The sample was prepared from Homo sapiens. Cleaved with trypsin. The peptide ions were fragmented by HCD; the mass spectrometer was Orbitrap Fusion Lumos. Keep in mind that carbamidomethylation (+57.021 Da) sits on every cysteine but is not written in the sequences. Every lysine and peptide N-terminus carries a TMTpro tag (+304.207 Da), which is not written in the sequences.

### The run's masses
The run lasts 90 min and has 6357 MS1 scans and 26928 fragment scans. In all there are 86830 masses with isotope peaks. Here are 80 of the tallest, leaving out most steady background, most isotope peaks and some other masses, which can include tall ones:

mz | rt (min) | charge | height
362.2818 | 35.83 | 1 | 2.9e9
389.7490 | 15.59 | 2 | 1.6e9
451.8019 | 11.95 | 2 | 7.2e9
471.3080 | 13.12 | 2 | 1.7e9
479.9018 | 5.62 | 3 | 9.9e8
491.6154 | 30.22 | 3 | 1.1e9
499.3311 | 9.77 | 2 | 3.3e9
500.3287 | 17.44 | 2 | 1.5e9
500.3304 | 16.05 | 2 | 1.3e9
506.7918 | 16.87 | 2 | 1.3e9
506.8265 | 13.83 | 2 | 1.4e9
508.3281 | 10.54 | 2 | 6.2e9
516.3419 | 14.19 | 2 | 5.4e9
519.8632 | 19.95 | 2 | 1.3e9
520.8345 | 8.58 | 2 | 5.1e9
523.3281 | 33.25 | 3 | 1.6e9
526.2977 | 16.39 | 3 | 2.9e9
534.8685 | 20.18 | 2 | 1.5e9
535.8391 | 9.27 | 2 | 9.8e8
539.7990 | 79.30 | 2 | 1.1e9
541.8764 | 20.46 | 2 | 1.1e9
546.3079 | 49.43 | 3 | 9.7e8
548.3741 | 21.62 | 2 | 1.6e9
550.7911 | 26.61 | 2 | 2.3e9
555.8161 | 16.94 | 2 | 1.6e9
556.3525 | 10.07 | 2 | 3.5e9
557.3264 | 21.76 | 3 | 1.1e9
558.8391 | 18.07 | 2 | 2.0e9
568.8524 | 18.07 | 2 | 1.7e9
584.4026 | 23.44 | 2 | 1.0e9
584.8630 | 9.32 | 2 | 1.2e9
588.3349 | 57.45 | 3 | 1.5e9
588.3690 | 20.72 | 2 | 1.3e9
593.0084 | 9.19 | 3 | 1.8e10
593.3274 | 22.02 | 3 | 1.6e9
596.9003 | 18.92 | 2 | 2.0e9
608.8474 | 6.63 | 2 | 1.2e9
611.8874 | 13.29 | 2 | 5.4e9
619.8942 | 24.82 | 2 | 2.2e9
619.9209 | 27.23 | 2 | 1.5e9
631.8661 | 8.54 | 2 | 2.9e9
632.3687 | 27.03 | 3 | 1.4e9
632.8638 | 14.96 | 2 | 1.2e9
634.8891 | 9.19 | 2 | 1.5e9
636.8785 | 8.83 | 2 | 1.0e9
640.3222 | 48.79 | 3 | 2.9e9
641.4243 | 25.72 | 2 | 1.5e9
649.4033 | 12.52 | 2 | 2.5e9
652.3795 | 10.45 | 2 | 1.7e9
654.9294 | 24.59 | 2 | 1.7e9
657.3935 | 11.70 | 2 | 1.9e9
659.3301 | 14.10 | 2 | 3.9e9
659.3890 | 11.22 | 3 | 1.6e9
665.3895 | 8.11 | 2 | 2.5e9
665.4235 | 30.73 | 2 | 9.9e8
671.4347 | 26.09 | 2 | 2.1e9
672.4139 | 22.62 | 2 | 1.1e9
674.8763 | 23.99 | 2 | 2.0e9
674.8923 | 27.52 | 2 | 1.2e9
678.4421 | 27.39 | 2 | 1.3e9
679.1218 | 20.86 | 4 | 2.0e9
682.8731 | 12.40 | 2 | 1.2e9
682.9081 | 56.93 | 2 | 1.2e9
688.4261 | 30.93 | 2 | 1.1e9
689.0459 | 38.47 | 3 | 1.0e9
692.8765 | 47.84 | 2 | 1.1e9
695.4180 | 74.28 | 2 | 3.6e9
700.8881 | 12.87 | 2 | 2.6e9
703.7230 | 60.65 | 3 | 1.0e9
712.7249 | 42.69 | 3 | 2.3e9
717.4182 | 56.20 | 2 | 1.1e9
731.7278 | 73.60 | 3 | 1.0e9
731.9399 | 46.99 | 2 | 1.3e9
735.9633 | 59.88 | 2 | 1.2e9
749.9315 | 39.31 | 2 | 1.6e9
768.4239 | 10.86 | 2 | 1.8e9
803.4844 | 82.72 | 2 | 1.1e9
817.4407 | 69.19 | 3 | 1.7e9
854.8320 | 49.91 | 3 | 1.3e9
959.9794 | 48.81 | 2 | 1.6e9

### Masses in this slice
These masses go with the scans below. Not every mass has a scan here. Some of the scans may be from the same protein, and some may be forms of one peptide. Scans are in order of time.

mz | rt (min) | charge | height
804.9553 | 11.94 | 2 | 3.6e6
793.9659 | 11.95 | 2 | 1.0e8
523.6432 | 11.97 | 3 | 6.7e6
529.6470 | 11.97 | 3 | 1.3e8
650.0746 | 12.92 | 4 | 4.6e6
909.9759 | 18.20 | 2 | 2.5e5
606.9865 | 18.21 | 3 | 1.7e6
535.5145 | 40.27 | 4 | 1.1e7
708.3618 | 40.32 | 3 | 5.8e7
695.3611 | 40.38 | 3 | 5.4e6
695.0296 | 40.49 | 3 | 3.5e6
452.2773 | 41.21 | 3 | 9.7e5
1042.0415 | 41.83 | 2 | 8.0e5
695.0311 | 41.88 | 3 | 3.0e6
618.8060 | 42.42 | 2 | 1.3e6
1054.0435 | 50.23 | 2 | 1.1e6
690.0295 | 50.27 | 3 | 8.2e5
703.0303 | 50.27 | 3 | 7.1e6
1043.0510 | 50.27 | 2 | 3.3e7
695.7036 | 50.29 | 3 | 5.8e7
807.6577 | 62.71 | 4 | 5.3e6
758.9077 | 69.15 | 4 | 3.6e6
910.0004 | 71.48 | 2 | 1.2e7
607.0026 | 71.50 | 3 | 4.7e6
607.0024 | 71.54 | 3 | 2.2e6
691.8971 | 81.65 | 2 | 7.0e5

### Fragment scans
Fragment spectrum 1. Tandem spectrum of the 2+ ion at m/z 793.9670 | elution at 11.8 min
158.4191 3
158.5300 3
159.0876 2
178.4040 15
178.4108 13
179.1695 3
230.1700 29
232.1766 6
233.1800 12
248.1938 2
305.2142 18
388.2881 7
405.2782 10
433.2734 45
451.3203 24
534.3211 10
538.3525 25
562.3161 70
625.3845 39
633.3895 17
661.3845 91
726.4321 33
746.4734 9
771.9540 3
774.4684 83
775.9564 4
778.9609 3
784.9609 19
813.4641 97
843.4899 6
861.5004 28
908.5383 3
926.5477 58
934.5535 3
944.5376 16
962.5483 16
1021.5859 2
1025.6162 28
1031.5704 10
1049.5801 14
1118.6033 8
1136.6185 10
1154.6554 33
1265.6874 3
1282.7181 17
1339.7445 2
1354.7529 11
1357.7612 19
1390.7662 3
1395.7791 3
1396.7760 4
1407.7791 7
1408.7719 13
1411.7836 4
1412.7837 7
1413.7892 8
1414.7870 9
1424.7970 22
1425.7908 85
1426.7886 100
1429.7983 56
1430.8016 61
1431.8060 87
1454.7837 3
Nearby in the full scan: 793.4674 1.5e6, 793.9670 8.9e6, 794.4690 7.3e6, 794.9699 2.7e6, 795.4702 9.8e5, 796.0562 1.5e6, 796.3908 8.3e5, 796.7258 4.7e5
Peptide call: QEVISTSSK
ID confidence: 99%
Protein: Small ribosomal subunit protein RACK1 (RACK1, P63244)
Ion assignments: 451.3203 [y1 +K] | 538.3525 [y2 +S] | 625.3845 [y3 +S] | 726.4321 [y4 +T] | 813.4641 [y5 +S] | 926.5477 [y6 +I] | 1025.6162 [y7 +V] | 1154.6554 [y8 +E] | 433.2734 [b1 +Q] | 562.3161 [b2 +E] | 661.3845 [b3 +V] | 774.4684 [b4 +I] | 861.5004 [b5 +S] | 962.5483 [b6 +T] | 1049.5801 [b7 +S] | 1136.6185 [b8 +S] | 908.5383 [y6-18] | 843.4899 [b5-18] | 944.5376 [b6-18] | 1031.5704 [b7-18] | 1118.6033 [b8-18] | 405.2782 [a1] | 534.3211 [a2] | 633.3895 [a3] | 746.4734 [a4] | 934.5535 [a6] | 1021.5859 [a7] | 784.9609 [p-18^2+] | 305.2142 [tag ion]

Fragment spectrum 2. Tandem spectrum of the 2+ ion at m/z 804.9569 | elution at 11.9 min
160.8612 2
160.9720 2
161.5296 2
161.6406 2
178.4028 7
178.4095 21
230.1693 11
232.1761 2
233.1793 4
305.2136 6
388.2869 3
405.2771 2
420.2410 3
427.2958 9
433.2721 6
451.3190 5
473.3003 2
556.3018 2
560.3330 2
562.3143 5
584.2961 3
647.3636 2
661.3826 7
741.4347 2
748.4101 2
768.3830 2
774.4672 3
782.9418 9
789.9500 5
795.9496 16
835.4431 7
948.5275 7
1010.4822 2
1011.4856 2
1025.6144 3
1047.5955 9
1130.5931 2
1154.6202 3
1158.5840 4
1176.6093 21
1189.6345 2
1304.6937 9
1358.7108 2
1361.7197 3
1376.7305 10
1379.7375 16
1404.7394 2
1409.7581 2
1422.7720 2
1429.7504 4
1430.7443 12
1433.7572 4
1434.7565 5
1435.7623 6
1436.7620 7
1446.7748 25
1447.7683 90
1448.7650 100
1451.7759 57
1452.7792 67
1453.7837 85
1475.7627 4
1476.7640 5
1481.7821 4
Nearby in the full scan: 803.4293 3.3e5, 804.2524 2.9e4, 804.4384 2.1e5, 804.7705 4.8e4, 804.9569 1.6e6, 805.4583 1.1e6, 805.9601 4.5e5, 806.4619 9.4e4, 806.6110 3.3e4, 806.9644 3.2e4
Peptide call: not identified

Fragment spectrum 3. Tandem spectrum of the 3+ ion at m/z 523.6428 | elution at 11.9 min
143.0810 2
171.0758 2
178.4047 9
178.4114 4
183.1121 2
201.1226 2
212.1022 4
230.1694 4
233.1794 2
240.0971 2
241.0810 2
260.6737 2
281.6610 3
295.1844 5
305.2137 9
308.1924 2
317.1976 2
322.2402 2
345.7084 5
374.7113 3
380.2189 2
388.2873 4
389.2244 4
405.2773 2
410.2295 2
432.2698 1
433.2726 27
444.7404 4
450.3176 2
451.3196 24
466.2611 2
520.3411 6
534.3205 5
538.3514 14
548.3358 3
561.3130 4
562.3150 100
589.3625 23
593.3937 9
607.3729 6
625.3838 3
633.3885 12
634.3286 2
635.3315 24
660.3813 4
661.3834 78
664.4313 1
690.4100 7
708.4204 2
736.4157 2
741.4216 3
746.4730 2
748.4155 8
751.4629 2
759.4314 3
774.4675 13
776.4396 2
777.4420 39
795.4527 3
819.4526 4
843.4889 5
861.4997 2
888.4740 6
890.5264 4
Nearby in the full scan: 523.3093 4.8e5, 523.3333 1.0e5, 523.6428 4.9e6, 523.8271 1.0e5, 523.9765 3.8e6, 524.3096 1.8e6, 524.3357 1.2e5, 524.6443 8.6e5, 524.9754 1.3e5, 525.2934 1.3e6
Peptide call: no reliable match

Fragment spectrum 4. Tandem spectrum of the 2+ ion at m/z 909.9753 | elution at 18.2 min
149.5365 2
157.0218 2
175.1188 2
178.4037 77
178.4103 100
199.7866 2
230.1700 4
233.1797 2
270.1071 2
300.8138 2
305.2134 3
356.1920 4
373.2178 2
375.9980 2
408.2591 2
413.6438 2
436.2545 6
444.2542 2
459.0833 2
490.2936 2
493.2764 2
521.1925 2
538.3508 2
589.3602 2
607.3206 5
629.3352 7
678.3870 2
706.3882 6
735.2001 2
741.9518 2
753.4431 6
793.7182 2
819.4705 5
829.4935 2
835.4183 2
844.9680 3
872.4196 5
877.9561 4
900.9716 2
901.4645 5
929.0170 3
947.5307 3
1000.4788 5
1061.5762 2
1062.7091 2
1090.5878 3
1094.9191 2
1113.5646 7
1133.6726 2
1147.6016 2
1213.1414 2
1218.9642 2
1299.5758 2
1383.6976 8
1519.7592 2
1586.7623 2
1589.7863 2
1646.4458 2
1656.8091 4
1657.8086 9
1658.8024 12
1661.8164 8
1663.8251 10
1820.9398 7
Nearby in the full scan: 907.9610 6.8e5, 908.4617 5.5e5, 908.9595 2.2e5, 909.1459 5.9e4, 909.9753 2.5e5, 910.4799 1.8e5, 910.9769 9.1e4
Peptide call: MGNVLQGGEGQAPTR
ID confidence: 99%
Protein: Acetyl-CoA acetyltransferase, mitochondrial (ACAT1, P24752)
Ion assignments: 175.1188 [y1 +R] | 373.2178 [y3 +PT] | 444.2542 [y4 +A] | 629.3352 [y6 +GQ] | 872.4196 [y9 +GGE] | 1000.4788 [y10 +Q] | 1113.5646 [y11 +L] | 1383.6976 [y14 +GNV] | 436.2545 [b1 +M] | 493.2764 [b2 +G] | 607.3206 [b3 +N] | 706.3882 [b4 +V] | 819.4705 [b5 +L] | 947.5307 [b6 +Q] | 1061.5762 [b8 +GG] | 356.1920 [y3-17] | 408.2591 [a1] | 900.9716 [p-18^2+] | 901.4645 [p-17^2+] | 305.2134 [tag ion]

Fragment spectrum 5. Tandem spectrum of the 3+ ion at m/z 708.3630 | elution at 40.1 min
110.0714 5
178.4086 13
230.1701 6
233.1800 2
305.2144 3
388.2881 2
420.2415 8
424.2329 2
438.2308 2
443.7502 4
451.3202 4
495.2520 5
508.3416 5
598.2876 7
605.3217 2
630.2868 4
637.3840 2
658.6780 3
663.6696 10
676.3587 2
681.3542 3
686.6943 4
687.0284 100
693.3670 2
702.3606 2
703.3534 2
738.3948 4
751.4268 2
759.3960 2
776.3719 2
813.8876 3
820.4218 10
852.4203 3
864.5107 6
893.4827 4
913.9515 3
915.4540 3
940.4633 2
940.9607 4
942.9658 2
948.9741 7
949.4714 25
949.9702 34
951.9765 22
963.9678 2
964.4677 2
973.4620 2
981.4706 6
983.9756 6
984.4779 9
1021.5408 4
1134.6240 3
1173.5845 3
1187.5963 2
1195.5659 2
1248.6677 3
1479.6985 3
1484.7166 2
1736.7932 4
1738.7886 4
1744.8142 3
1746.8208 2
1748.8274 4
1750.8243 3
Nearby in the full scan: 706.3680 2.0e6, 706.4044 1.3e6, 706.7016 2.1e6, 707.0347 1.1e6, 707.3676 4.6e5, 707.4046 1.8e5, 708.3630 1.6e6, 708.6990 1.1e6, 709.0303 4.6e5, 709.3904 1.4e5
Peptide call: DGQAM(+15.99)LWDLNEGK plus a sodium ion in place of a proton (+21.982 Da), site not determined
ID confidence: 40%
Protein: Small ribosomal subunit protein RACK1 (RACK1, P63244), if the peptide is right
Ion assignments: 451.3202 [y1 +K] | 508.3416 [y2 +G] | 637.3840 [y3 +E] | 751.4268 [y4 +N] | 864.5107 [y5 +L] | 1187.5963 [y7 +WD(+21.98)] | 852.4203 [y12^2+] | 420.2415 [b1 +D] | 605.3217 [b3 +GQ] | 676.3587 [b4 +A] | 820.4218 [y12-64^2+] | 759.3960 [b5-64] | 1195.5659 [b8-64] | 687.0284 [p-64^3+] | 702.3606 [p-18^3+] | 305.2144 [tag ion]

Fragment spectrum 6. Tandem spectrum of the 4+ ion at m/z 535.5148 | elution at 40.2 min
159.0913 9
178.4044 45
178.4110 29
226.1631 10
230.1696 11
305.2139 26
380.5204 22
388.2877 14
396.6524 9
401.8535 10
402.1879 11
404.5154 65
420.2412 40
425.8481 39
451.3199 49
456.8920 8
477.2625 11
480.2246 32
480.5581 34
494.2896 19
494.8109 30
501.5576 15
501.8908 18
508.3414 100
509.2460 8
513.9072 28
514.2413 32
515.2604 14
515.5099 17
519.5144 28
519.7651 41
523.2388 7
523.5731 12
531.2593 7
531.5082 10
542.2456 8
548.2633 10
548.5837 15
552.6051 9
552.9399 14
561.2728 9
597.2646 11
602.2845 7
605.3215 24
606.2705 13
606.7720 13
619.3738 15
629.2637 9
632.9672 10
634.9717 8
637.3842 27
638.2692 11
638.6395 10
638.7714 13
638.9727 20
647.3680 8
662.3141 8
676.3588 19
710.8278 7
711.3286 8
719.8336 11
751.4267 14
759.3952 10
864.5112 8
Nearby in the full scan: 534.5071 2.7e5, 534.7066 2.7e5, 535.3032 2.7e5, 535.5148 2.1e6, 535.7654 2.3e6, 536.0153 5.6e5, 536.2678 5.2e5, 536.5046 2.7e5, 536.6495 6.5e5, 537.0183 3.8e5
Peptide call: DGQAM(+15.99)LWDLNEGK and a calcium ion in place of two protons (+37.947 Da), position not fixed by the fragments
ID confidence: 90%
Protein: Small ribosomal subunit protein RACK1 (RACK1, P63244)
Ion assignments: 451.3199 [y1 +K] | 226.1631 [y1^2+] | 508.3414 [y2 +G] | 637.3842 [y3 +E] | 751.4267 [y4 +N] | 864.5112 [y5 +L] | 509.2460 [y6^2+ +D(+37.95)] | 602.2845 [y7^2+ +W] | 420.2412 [b1 +D] | 477.2625 [b2 +G] | 605.3215 [b3 +Q] | 676.3588 [b4 +A] | 619.3738 [y3-18] | 759.3952 [b5-64] | 519.5144 [p-64^4+] | 531.2593 [p-17^4+] | 159.0913 [immonium W] | 305.2139 [tag ion] | 519.7651 [p-64^4+ isotope] | 531.5082 [p-17^4+ isotope]

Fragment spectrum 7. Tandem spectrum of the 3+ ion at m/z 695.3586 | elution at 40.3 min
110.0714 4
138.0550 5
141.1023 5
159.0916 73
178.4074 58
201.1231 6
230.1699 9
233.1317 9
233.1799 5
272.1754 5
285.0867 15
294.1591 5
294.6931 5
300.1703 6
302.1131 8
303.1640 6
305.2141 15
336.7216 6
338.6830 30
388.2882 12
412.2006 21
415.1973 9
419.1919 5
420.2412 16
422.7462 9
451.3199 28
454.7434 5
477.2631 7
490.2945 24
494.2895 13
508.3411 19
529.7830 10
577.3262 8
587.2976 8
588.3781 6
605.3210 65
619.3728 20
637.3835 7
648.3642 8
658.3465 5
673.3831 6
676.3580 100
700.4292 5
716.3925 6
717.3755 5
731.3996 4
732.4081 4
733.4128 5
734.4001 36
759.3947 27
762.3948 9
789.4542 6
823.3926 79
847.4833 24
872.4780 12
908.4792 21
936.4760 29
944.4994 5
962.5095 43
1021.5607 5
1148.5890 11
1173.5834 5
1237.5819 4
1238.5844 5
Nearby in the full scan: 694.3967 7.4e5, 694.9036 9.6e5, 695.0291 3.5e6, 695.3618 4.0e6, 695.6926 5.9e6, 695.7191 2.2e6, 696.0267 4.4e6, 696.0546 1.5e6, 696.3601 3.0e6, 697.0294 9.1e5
Against scan 6, the neutral mass is about 54.98 Da lighter. Recurring here: that scan's b1, b2, b3, b4, y1, y2 and y3.
Peptide call: DGQAM(+15.99)LWDLN(-17.03)EGK
ID confidence: 75%
Protein: Small ribosomal subunit protein RACK1 (RACK1, P63244), if the peptide is right
Ion assignments: 451.3199 [y1 +K] | 508.3411 [y2 +G] | 637.3835 [y3 +E] | 734.4001 [y4 +N(-17.03)] | 847.4833 [y5 +L] | 962.5095 [y6 +D] | 1148.5890 [y7 +W] | 420.2412 [b1 +D] | 477.2631 [b2 +G] | 605.3210 [b3 +Q] | 676.3580 [b4 +A] | 823.3926 [b5 +M(+15.99)] | 936.4760 [b6 +L] | 1237.5819 [b8 +WD] | 619.3728 [y3-18] | 716.3925 [y4-18] | 717.3755 [y4-17] | 944.4994 [y6-18] | 658.3465 [b4-18] | 759.3947 [b5-64] | 872.4780 [b6-64] | 1173.5834 [b8-64] | 577.3262 [a3] | 648.3642 [a4] | 908.4792 [a6] | 272.1754 [int(LW-28)] | 300.1703 [int(LW)] | 302.1131 [int(WD)] | 415.1973 [int(LWD)] | 159.0916 [immonium W] | 305.2141 [tag ion] | 1238.5844 [b8 isotope]

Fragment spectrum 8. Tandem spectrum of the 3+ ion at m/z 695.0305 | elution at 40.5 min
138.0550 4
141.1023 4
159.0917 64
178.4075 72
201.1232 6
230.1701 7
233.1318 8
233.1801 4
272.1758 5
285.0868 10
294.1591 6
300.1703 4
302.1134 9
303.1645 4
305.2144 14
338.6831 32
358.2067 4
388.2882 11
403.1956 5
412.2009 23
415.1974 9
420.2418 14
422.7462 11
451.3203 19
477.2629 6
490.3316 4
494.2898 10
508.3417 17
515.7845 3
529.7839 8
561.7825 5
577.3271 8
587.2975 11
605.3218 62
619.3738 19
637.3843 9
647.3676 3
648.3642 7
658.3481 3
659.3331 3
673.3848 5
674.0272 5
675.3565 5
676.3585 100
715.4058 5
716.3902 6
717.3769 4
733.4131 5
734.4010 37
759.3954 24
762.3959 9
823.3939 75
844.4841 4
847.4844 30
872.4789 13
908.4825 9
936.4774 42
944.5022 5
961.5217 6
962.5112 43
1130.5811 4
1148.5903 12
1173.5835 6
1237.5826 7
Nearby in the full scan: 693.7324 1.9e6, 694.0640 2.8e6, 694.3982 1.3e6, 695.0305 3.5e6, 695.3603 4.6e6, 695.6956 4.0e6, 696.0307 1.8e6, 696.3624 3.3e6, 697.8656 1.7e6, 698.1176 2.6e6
Relative to scan 6, this peptide measures about 55.96 Da lighter. The peaks in common include scan 6's b1, b2, b3, b4, y1 and y2.
Peptide call: DGQAM(+15.99)LWDLNE(-18.01)GK
ID confidence: 75%
Protein: Small ribosomal subunit protein RACK1 (RACK1, P63244), if the peptide is right
Ion assignments: 451.3203 [y1 +K] | 508.3417 [y2 +G] | 619.3738 [y3 +E(-18.01)] | 733.4131 [y4 +N] | 961.5217 [y6 +DL] | 420.2418 [b1 +D] | 477.2629 [b2 +G] | 605.3218 [b3 +Q] | 676.3585 [b4 +A] | 823.3939 [b5 +M(+15.99)] | 936.4774 [b6 +L] | 1237.5826 [b8 +WD] | 490.3316 [y2-18] | 715.4058 [y4-18] | 716.3902 [y4-17] | 358.2067 [y4-18^2+] | 944.5022 [y6-17] | 1130.5811 [y7-17] | 658.3481 [b4-18] | 659.3331 [b4-17] | 759.3954 [b5-64] | 872.4789 [b6-64] | 1173.5835 [b8-64] | 577.3271 [a3] | 648.3642 [a4] | 908.4825 [a6] | 272.1758 [int(LW-28)] | 300.1703 [int(LW)] | 302.1134 [int(WD)] | 415.1974 [int(LWD)] | 159.0917 [immonium W] | 305.2144 [tag ion]

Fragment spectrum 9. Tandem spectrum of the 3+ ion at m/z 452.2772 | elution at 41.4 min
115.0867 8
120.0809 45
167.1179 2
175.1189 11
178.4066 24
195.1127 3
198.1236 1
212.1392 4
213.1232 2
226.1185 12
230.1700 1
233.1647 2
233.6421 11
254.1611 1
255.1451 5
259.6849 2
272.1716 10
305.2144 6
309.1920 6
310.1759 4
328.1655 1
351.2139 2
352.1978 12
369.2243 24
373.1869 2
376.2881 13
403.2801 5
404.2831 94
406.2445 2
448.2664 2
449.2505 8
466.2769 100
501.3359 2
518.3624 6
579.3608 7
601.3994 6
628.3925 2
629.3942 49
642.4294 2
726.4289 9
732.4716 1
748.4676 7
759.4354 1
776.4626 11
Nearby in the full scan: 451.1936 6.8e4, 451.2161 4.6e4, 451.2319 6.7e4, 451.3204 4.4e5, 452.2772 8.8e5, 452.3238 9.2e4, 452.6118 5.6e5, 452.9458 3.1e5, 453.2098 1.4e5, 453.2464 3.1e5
Peptide call: VPQFIPPPR
ID confidence: 99%
Protein: PHD finger protein 21A (PHF21A, Q96BD5)
Ion assignments: 175.1189 [y1 +R] | 272.1716 [y2 +P] | 369.2243 [y3 +P] | 466.2769 [y4 +P] | 233.6421 [y4^2+] | 579.3608 [y5 +I] | 726.4289 [y6 +F] | 404.2831 [b1 +V] | 501.3359 [b2 +P] | 629.3942 [b3 +Q] | 776.4626 [b4 +F] | 254.1611 [y2-18] | 255.1451 [y2-17] | 351.2139 [y3-18] | 352.1978 [y3-17] | 448.2664 [y4-18] | 449.2505 [y4-17] | 759.4354 [b4-17] | 376.2881 [a1] | 601.3994 [a3] | 748.4676 [a4] | 167.1179 [int(PP-28)] | 195.1127 [int(PP)] | 198.1236 [int(PQ-28)] | 226.1185 [int(PQ)] | 373.1869 [int(PQF)] | 120.0809 [immonium F] | 305.2144 [tag ion]

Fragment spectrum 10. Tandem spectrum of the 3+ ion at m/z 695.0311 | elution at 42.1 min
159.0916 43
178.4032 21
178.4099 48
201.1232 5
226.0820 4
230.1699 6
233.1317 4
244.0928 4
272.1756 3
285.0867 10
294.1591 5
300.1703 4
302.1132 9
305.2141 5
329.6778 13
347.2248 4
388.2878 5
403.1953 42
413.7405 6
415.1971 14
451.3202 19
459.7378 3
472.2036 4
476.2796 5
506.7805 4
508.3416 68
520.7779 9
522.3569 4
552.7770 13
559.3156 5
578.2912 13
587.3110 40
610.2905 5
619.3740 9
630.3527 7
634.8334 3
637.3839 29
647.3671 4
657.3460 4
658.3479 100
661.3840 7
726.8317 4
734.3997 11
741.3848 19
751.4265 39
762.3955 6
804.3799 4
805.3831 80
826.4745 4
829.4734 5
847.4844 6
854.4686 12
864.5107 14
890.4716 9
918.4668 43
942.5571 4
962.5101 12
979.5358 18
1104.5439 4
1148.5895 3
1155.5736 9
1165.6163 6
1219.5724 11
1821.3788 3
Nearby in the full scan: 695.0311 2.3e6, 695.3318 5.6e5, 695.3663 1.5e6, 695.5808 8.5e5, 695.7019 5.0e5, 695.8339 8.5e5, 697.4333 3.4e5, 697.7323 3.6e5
Relative to scan 6, the neutral mass is about 55.96 Da lighter. The peaks in common include scan 6's y1, y2, y3, y4 and y5.
Peptide call: D(-18.01)GQAM(+15.99)LWDLNEGK
ID confidence: 85%
Protein: Small ribosomal subunit protein RACK1 (RACK1, P63244)
Ion assignments: 451.3202 [y1 +K] | 508.3416 [y2 +G] | 637.3839 [y3 +E] | 751.4265 [y4 +N] | 864.5107 [y5 +L] | 979.5358 [y6 +D] | 1165.6163 [y7 +W] | 587.3110 [b3 +D(-18.01)GQ] | 658.3479 [b4 +A] | 805.3831 [b5 +M(+15.99)] | 918.4668 [b6 +L] | 1104.5439 [b7 +W] | 1219.5724 [b8 +D] | 619.3740 [y3-18] | 734.3997 [y4-17] | 847.4844 [y5-17] | 962.5101 [y6-17] | 1148.5895 [y7-17] | 741.3848 [b5-64] | 854.4686 [b6-64] | 1155.5736 [b8-64] | 559.3156 [a3] | 630.3527 [a4] | 890.4716 [a6] | 226.0820 [int(NE-18)] | 244.0928 [int(NE)] | 272.1756 [int(LW-28)] | 300.1703 [int(LW)] | 302.1132 [int(WD)] | 415.1971 [int(LWD)] | 472.2036 [int(DLNE)] | 159.0916 [immonium W] | 305.2141 [tag ion]

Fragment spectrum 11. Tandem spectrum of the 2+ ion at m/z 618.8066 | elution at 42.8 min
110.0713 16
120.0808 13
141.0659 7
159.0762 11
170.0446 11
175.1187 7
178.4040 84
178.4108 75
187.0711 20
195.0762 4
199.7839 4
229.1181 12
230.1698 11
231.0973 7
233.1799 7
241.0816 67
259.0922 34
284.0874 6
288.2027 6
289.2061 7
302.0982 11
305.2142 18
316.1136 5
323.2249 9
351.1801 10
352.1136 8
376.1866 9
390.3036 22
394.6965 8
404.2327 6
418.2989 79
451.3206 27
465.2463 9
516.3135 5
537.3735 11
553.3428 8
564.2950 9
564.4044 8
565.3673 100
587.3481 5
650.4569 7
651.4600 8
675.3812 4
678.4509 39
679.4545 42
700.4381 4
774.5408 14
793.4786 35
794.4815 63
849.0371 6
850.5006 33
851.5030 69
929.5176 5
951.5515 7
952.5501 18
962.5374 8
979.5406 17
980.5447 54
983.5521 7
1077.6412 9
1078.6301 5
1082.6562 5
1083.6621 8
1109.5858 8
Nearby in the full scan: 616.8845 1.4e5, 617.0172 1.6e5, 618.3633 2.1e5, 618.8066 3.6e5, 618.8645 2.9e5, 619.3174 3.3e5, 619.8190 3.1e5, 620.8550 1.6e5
Peptide call: not identified

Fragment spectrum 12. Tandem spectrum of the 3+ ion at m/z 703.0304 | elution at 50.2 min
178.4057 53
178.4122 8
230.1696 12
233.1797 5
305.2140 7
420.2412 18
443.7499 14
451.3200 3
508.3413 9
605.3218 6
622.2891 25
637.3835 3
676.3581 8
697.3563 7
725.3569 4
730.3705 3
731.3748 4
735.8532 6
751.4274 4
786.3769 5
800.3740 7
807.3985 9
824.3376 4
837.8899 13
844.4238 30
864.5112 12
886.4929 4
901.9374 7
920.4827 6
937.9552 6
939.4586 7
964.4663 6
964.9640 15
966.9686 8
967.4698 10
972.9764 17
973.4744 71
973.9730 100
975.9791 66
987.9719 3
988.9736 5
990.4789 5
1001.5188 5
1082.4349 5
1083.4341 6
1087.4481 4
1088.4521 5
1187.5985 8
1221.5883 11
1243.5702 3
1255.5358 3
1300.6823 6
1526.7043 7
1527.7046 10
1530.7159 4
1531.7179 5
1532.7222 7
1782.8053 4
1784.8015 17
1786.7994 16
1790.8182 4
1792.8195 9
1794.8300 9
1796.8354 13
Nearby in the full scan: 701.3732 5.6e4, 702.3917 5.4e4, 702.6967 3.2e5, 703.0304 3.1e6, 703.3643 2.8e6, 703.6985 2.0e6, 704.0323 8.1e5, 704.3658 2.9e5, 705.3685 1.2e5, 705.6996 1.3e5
Relative to scan 10, the neutral mass is about 24.00 Da heavier. Recurring here: that scan's y1, y2, y3, y4 and y5. Moved by the same mass: that scan's b8 to 1243.5702.
Peptide call: DGQAMLWDLNEGK, carrying a sodium ion in place of a proton (+21.982 Da) at an undetermined site
ID confidence: 90%
Protein: Small ribosomal subunit protein RACK1 (RACK1, P63244)
Ion assignments: 451.3200 [y1 +K] | 508.3413 [y2 +G] | 637.3835 [y3 +E] | 751.4274 [y4 +N] | 864.5112 [y5 +L] | 1001.5188 [y6 +D(+21.98)] | 1187.5985 [y7 +W] | 1300.6823 [y8 +L] | 844.4238 [y12^2+] | 420.2412 [b1 +D] | 605.3218 [b3 +GQ] | 676.3581 [b4 +A] | 807.3985 [b5 +M] | 920.4827 [b6 +L] | 1243.5702 [b8 +WD(+21.98)] | 697.3563 [p-17^3+] | 305.2140 [tag ion]

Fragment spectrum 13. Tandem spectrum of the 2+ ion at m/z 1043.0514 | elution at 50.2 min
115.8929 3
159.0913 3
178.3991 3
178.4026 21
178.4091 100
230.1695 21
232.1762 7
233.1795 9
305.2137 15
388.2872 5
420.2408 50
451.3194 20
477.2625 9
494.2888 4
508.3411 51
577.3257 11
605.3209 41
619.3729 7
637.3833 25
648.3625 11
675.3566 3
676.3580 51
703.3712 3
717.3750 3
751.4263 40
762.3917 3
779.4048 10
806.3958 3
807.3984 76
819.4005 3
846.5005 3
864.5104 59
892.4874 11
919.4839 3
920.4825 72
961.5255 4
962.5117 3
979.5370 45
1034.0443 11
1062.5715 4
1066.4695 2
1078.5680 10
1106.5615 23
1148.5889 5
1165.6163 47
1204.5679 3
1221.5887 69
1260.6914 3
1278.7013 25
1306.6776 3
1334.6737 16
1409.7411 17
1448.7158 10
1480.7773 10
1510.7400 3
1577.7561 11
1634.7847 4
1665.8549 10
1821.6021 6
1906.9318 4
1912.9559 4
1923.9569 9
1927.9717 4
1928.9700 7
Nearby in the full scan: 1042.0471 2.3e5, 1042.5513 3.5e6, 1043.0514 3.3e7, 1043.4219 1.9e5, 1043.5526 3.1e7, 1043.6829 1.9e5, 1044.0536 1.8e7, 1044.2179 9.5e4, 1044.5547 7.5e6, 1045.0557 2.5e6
Against scan 12, the neutral mass is about 21.98 Da lighter. Recurring here: that scan's b4, b5, b6, y1, y2, y3, y4 and y5. Shifted by that mass: that scan's b8 to 1221.5887, y6 to 979.5370, y7 to 1165.6163, y8 to 1278.7013.
Peptide call: DGQAMLWDLNEGK
ID confidence: 99%
Protein: Small ribosomal subunit protein RACK1 (RACK1, P63244)
Ion assignments: 451.3194 [y1 +K] | 508.3411 [y2 +G] | 637.3833 [y3 +E] | 751.4263 [y4 +N] | 864.5104 [y5 +L] | 979.5370 [y6 +D] | 1165.6163 [y7 +W] | 1278.7013 [y8 +L] | 1409.7411 [y9 +M] | 1480.7773 [y10 +A] | 1665.8549 [y12 +GQ] | 420.2408 [b1 +D] | 477.2625 [b2 +G] | 605.3209 [b3 +Q] | 676.3580 [b4 +A] | 807.3984 [b5 +M] | 920.4825 [b6 +L] | 1106.5615 [b7 +W] | 1221.5887 [b8 +D] | 1334.6737 [b9 +L] | 1448.7158 [b10 +N] | 1577.7561 [b11 +E] | 1634.7847 [b12 +G] | 619.3729 [y3-18] | 846.5005 [y5-18] | 961.5255 [y6-18] | 962.5117 [y6-17] | 1148.5889 [y7-17] | 1260.6914 [y8-18] | 1204.5679 [b8-17] | 577.3257 [a3] | 648.3625 [a4] | 779.4048 [a5] | 892.4874 [a6] | 1078.5680 [a7] | 1306.6776 [a9] | 1034.0443 [p-18^2+] | 159.0913 [immonium W] | 305.2137 [tag ion]

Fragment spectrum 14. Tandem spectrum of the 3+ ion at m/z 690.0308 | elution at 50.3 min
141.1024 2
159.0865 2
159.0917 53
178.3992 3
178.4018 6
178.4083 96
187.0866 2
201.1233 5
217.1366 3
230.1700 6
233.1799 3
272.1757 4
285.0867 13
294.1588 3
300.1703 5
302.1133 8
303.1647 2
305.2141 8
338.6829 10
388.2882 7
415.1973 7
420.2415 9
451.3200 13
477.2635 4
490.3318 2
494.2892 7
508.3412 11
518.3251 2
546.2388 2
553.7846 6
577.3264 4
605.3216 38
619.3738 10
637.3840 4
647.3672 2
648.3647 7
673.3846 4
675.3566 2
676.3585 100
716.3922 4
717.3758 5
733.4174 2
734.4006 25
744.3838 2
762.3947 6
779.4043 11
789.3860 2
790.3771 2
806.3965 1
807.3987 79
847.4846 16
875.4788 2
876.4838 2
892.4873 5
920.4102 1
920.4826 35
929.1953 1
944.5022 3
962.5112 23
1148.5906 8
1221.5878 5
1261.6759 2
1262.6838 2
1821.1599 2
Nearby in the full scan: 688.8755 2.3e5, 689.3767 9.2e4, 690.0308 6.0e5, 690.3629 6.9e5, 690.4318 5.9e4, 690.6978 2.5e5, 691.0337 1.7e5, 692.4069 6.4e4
Against scan 13, this peptide measures about 17.02 Da lighter. Shared peaks include that scan's b3, b4, b5, b6, b8, y1, y2 and y3. Shifted by that mass: scan 13's y4 to 734.4006, y5 to 847.4846, y6 to 962.5112, y7 to 1148.5906, y8 to 1261.6759.
Peptide call: DGQAMLWDLN(-17.03)EGK
ID confidence: 75%
Protein: Small ribosomal subunit protein RACK1 (RACK1, P63244), if the peptide is right
Ion assignments: 451.3200 [y1 +K] | 508.3412 [y2 +G] | 637.3840 [y3 +E] | 734.4006 [y4 +N(-17.03)] | 847.4846 [y5 +L] | 962.5112 [y6 +D] | 1148.5906 [y7 +W] | 1261.6759 [y8 +L] | 420.2415 [b1 +D] | 477.2635 [b2 +G] | 605.3216 [b3 +Q] | 676.3585 [b4 +A] | 807.3987 [b5 +M] | 920.4826 [b6 +L] | 1221.5878 [b8 +WD] | 490.3318 [y2-18] | 619.3738 [y3-18] | 716.3922 [y4-18] | 717.3758 [y4-17] | 944.5022 [y6-18] | 789.3860 [b5-18] | 790.3771 [b5-17] | 577.3264 [a3] | 648.3647 [a4] | 779.4043 [a5] | 892.4873 [a6] | 272.1757 [int(LW-28)] | 300.1703 [int(LW)] | 302.1133 [int(WD)] | 415.1973 [int(LWD)] | 546.2388 [int(MLWD)] | 159.0917 [immonium W] | 305.2141 [tag ion] | 1262.6838 [y8 isotope]

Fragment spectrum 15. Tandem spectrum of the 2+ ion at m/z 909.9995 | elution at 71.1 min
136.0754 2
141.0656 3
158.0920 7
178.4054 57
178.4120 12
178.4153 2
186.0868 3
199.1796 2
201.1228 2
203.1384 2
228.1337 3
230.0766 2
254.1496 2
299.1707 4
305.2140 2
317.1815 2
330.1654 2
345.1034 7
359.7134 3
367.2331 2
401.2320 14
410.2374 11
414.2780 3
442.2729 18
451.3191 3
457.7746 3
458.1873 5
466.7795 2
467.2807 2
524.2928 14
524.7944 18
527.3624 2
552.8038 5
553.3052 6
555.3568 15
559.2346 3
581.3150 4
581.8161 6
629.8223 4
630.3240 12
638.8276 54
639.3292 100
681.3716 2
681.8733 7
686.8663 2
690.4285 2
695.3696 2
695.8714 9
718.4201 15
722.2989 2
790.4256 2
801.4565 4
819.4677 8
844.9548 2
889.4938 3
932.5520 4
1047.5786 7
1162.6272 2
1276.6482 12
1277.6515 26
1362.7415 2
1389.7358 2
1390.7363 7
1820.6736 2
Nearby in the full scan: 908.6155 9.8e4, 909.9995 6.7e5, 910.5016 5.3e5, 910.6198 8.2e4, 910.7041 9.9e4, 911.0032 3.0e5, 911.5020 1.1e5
Peptide call: HLYTLDGGDIINAL
ID confidence: 99%
Protein: Small ribosomal subunit protein RACK1 (RACK1, P63244)
Ion assignments: 203.1384 [y2 +AL] | 317.1815 [y3 +N] | 442.2729 [b1 +H] | 555.3568 [b2 +L] | 718.4201 [b3 +Y] | 819.4677 [b4 +T] | 932.5520 [b5 +L] | 1047.5786 [b6 +D] | 552.8038 [b7^2+ +G] | 581.3150 [b8^2+ +G] | 1276.6482 [b9 +D] | 638.8276 [b9^2+] | 1389.7358 [b10 +I] | 695.3696 [b10^2+] | 299.1707 [y3-18] | 801.4565 [b4-18] | 629.8223 [b9-18^2+] | 414.2780 [a1] | 527.3624 [a2] | 690.4285 [a3] | 230.0766 [int(DGG)] | 330.1654 [int(TLD)] | 345.1034 [int(DGGD)] | 136.0754 [immonium Y] | 305.2140 [tag ion] | 553.3052 [b7^2+ isotope]

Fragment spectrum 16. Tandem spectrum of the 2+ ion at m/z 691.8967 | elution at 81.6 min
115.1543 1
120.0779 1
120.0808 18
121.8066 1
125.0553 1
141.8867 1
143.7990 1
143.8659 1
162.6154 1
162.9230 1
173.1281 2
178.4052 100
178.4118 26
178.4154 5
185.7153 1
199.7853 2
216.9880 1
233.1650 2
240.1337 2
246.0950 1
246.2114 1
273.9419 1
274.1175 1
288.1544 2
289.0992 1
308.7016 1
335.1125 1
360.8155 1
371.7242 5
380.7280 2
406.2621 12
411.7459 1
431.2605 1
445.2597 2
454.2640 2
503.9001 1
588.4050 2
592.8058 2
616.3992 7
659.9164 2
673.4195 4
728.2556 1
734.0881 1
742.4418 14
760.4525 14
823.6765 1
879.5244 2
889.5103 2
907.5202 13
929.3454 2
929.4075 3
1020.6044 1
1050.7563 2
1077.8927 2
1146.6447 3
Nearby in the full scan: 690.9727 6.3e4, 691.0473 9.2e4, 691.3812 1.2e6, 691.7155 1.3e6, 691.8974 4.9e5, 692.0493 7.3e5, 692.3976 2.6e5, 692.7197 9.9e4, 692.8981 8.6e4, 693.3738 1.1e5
Peptide call: TPIGSFLGSLS
ID confidence: 99%
Protein: Acetyl-CoA acetyltransferase, mitochondrial (ACAT1, P24752)
Ion assignments: 406.2621 [b1 +T] | 616.3992 [b3 +PI] | 673.4195 [b4 +G] | 760.4525 [b5 +S] | 907.5202 [b6 +F] | 1020.6044 [b7 +L] | 288.1544 [y3-18] | 742.4418 [b5-18] | 889.5103 [b6-18] | 1146.6447 [b9-18] | 588.4050 [a3] | 879.5244 [a6] | 120.0808 [immonium F]

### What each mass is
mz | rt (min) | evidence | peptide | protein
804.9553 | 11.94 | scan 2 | unknown | -
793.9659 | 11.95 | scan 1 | QEVISTSSK | RACK1
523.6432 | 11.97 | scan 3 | unknown | -
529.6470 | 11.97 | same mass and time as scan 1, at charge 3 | QEVISTSSK | RACK1
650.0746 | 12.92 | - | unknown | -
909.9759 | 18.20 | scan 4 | MGNVLQGGEGQAPTR | ACAT1
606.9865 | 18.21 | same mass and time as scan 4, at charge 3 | MGNVLQGGEGQAPTR | ACAT1
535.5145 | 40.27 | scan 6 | DGQAM(+15.99)LWDLNEGK + a calcium ion in place of two protons (+37.947 Da) (site open) | RACK1
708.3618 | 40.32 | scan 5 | DGQAM(+15.99)LWDLNEGK with a sodium ion in place of a proton (+21.982 Da) (unlocalised) (only a guess) | RACK1, if the peptide is right
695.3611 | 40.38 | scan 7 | DGQAM(+15.99)LWDLN(-17.03)EGK (uncertain) | RACK1, if the peptide is right
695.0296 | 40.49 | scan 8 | DGQAM(+15.99)LWDLNE(-18.01)GK (uncertain) | RACK1, if the peptide is right
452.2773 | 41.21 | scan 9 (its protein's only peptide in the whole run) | VPQFIPPPR | PHF21A (rests on one peptide)
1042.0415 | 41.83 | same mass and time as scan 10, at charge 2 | D(-18.01)GQAM(+15.99)LWDLNEGK | RACK1
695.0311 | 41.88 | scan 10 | D(-18.01)GQAM(+15.99)LWDLNEGK | RACK1
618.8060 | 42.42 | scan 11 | unknown | -
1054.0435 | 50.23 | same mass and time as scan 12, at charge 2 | DGQAMLWDLNEGK with a sodium ion in place of a proton (+21.982 Da) (unlocalised) | RACK1
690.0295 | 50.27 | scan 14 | DGQAMLWDLN(-17.03)EGK (uncertain) | RACK1, if the peptide is right
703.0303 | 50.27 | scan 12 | DGQAMLWDLNEGK, carrying a sodium ion in place of a proton (+21.982 Da) at an undetermined site | RACK1
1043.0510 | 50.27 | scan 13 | DGQAMLWDLNEGK | RACK1
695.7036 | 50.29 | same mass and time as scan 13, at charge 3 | DGQAMLWDLNEGK | RACK1
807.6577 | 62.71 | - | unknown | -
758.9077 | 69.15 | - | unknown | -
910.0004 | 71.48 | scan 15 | HLYTLDGGDIINAL | RACK1
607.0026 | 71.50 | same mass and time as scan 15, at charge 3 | HLYTLDGGDIINAL | RACK1
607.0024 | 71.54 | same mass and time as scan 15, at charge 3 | HLYTLDGGDIINAL | RACK1
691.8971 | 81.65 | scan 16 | TPIGSFLGSLS | ACAT1

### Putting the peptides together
- Scans 1, 6, 10, 12, 13 and 15: 3 peptides of Small ribosomal subunit protein RACK1 (RACK1, P63244). These scans cover residues 213-239 and 272-280 of its 317 residues. Scans 5, 7, 8 and 14 may belong here too.
- Scans 4 and 16: 2 peptides of Acetyl-CoA acetyltransferase, mitochondrial (ACAT1, P24752). These scans cover residues 50-60 and 91-105 of its 427 residues.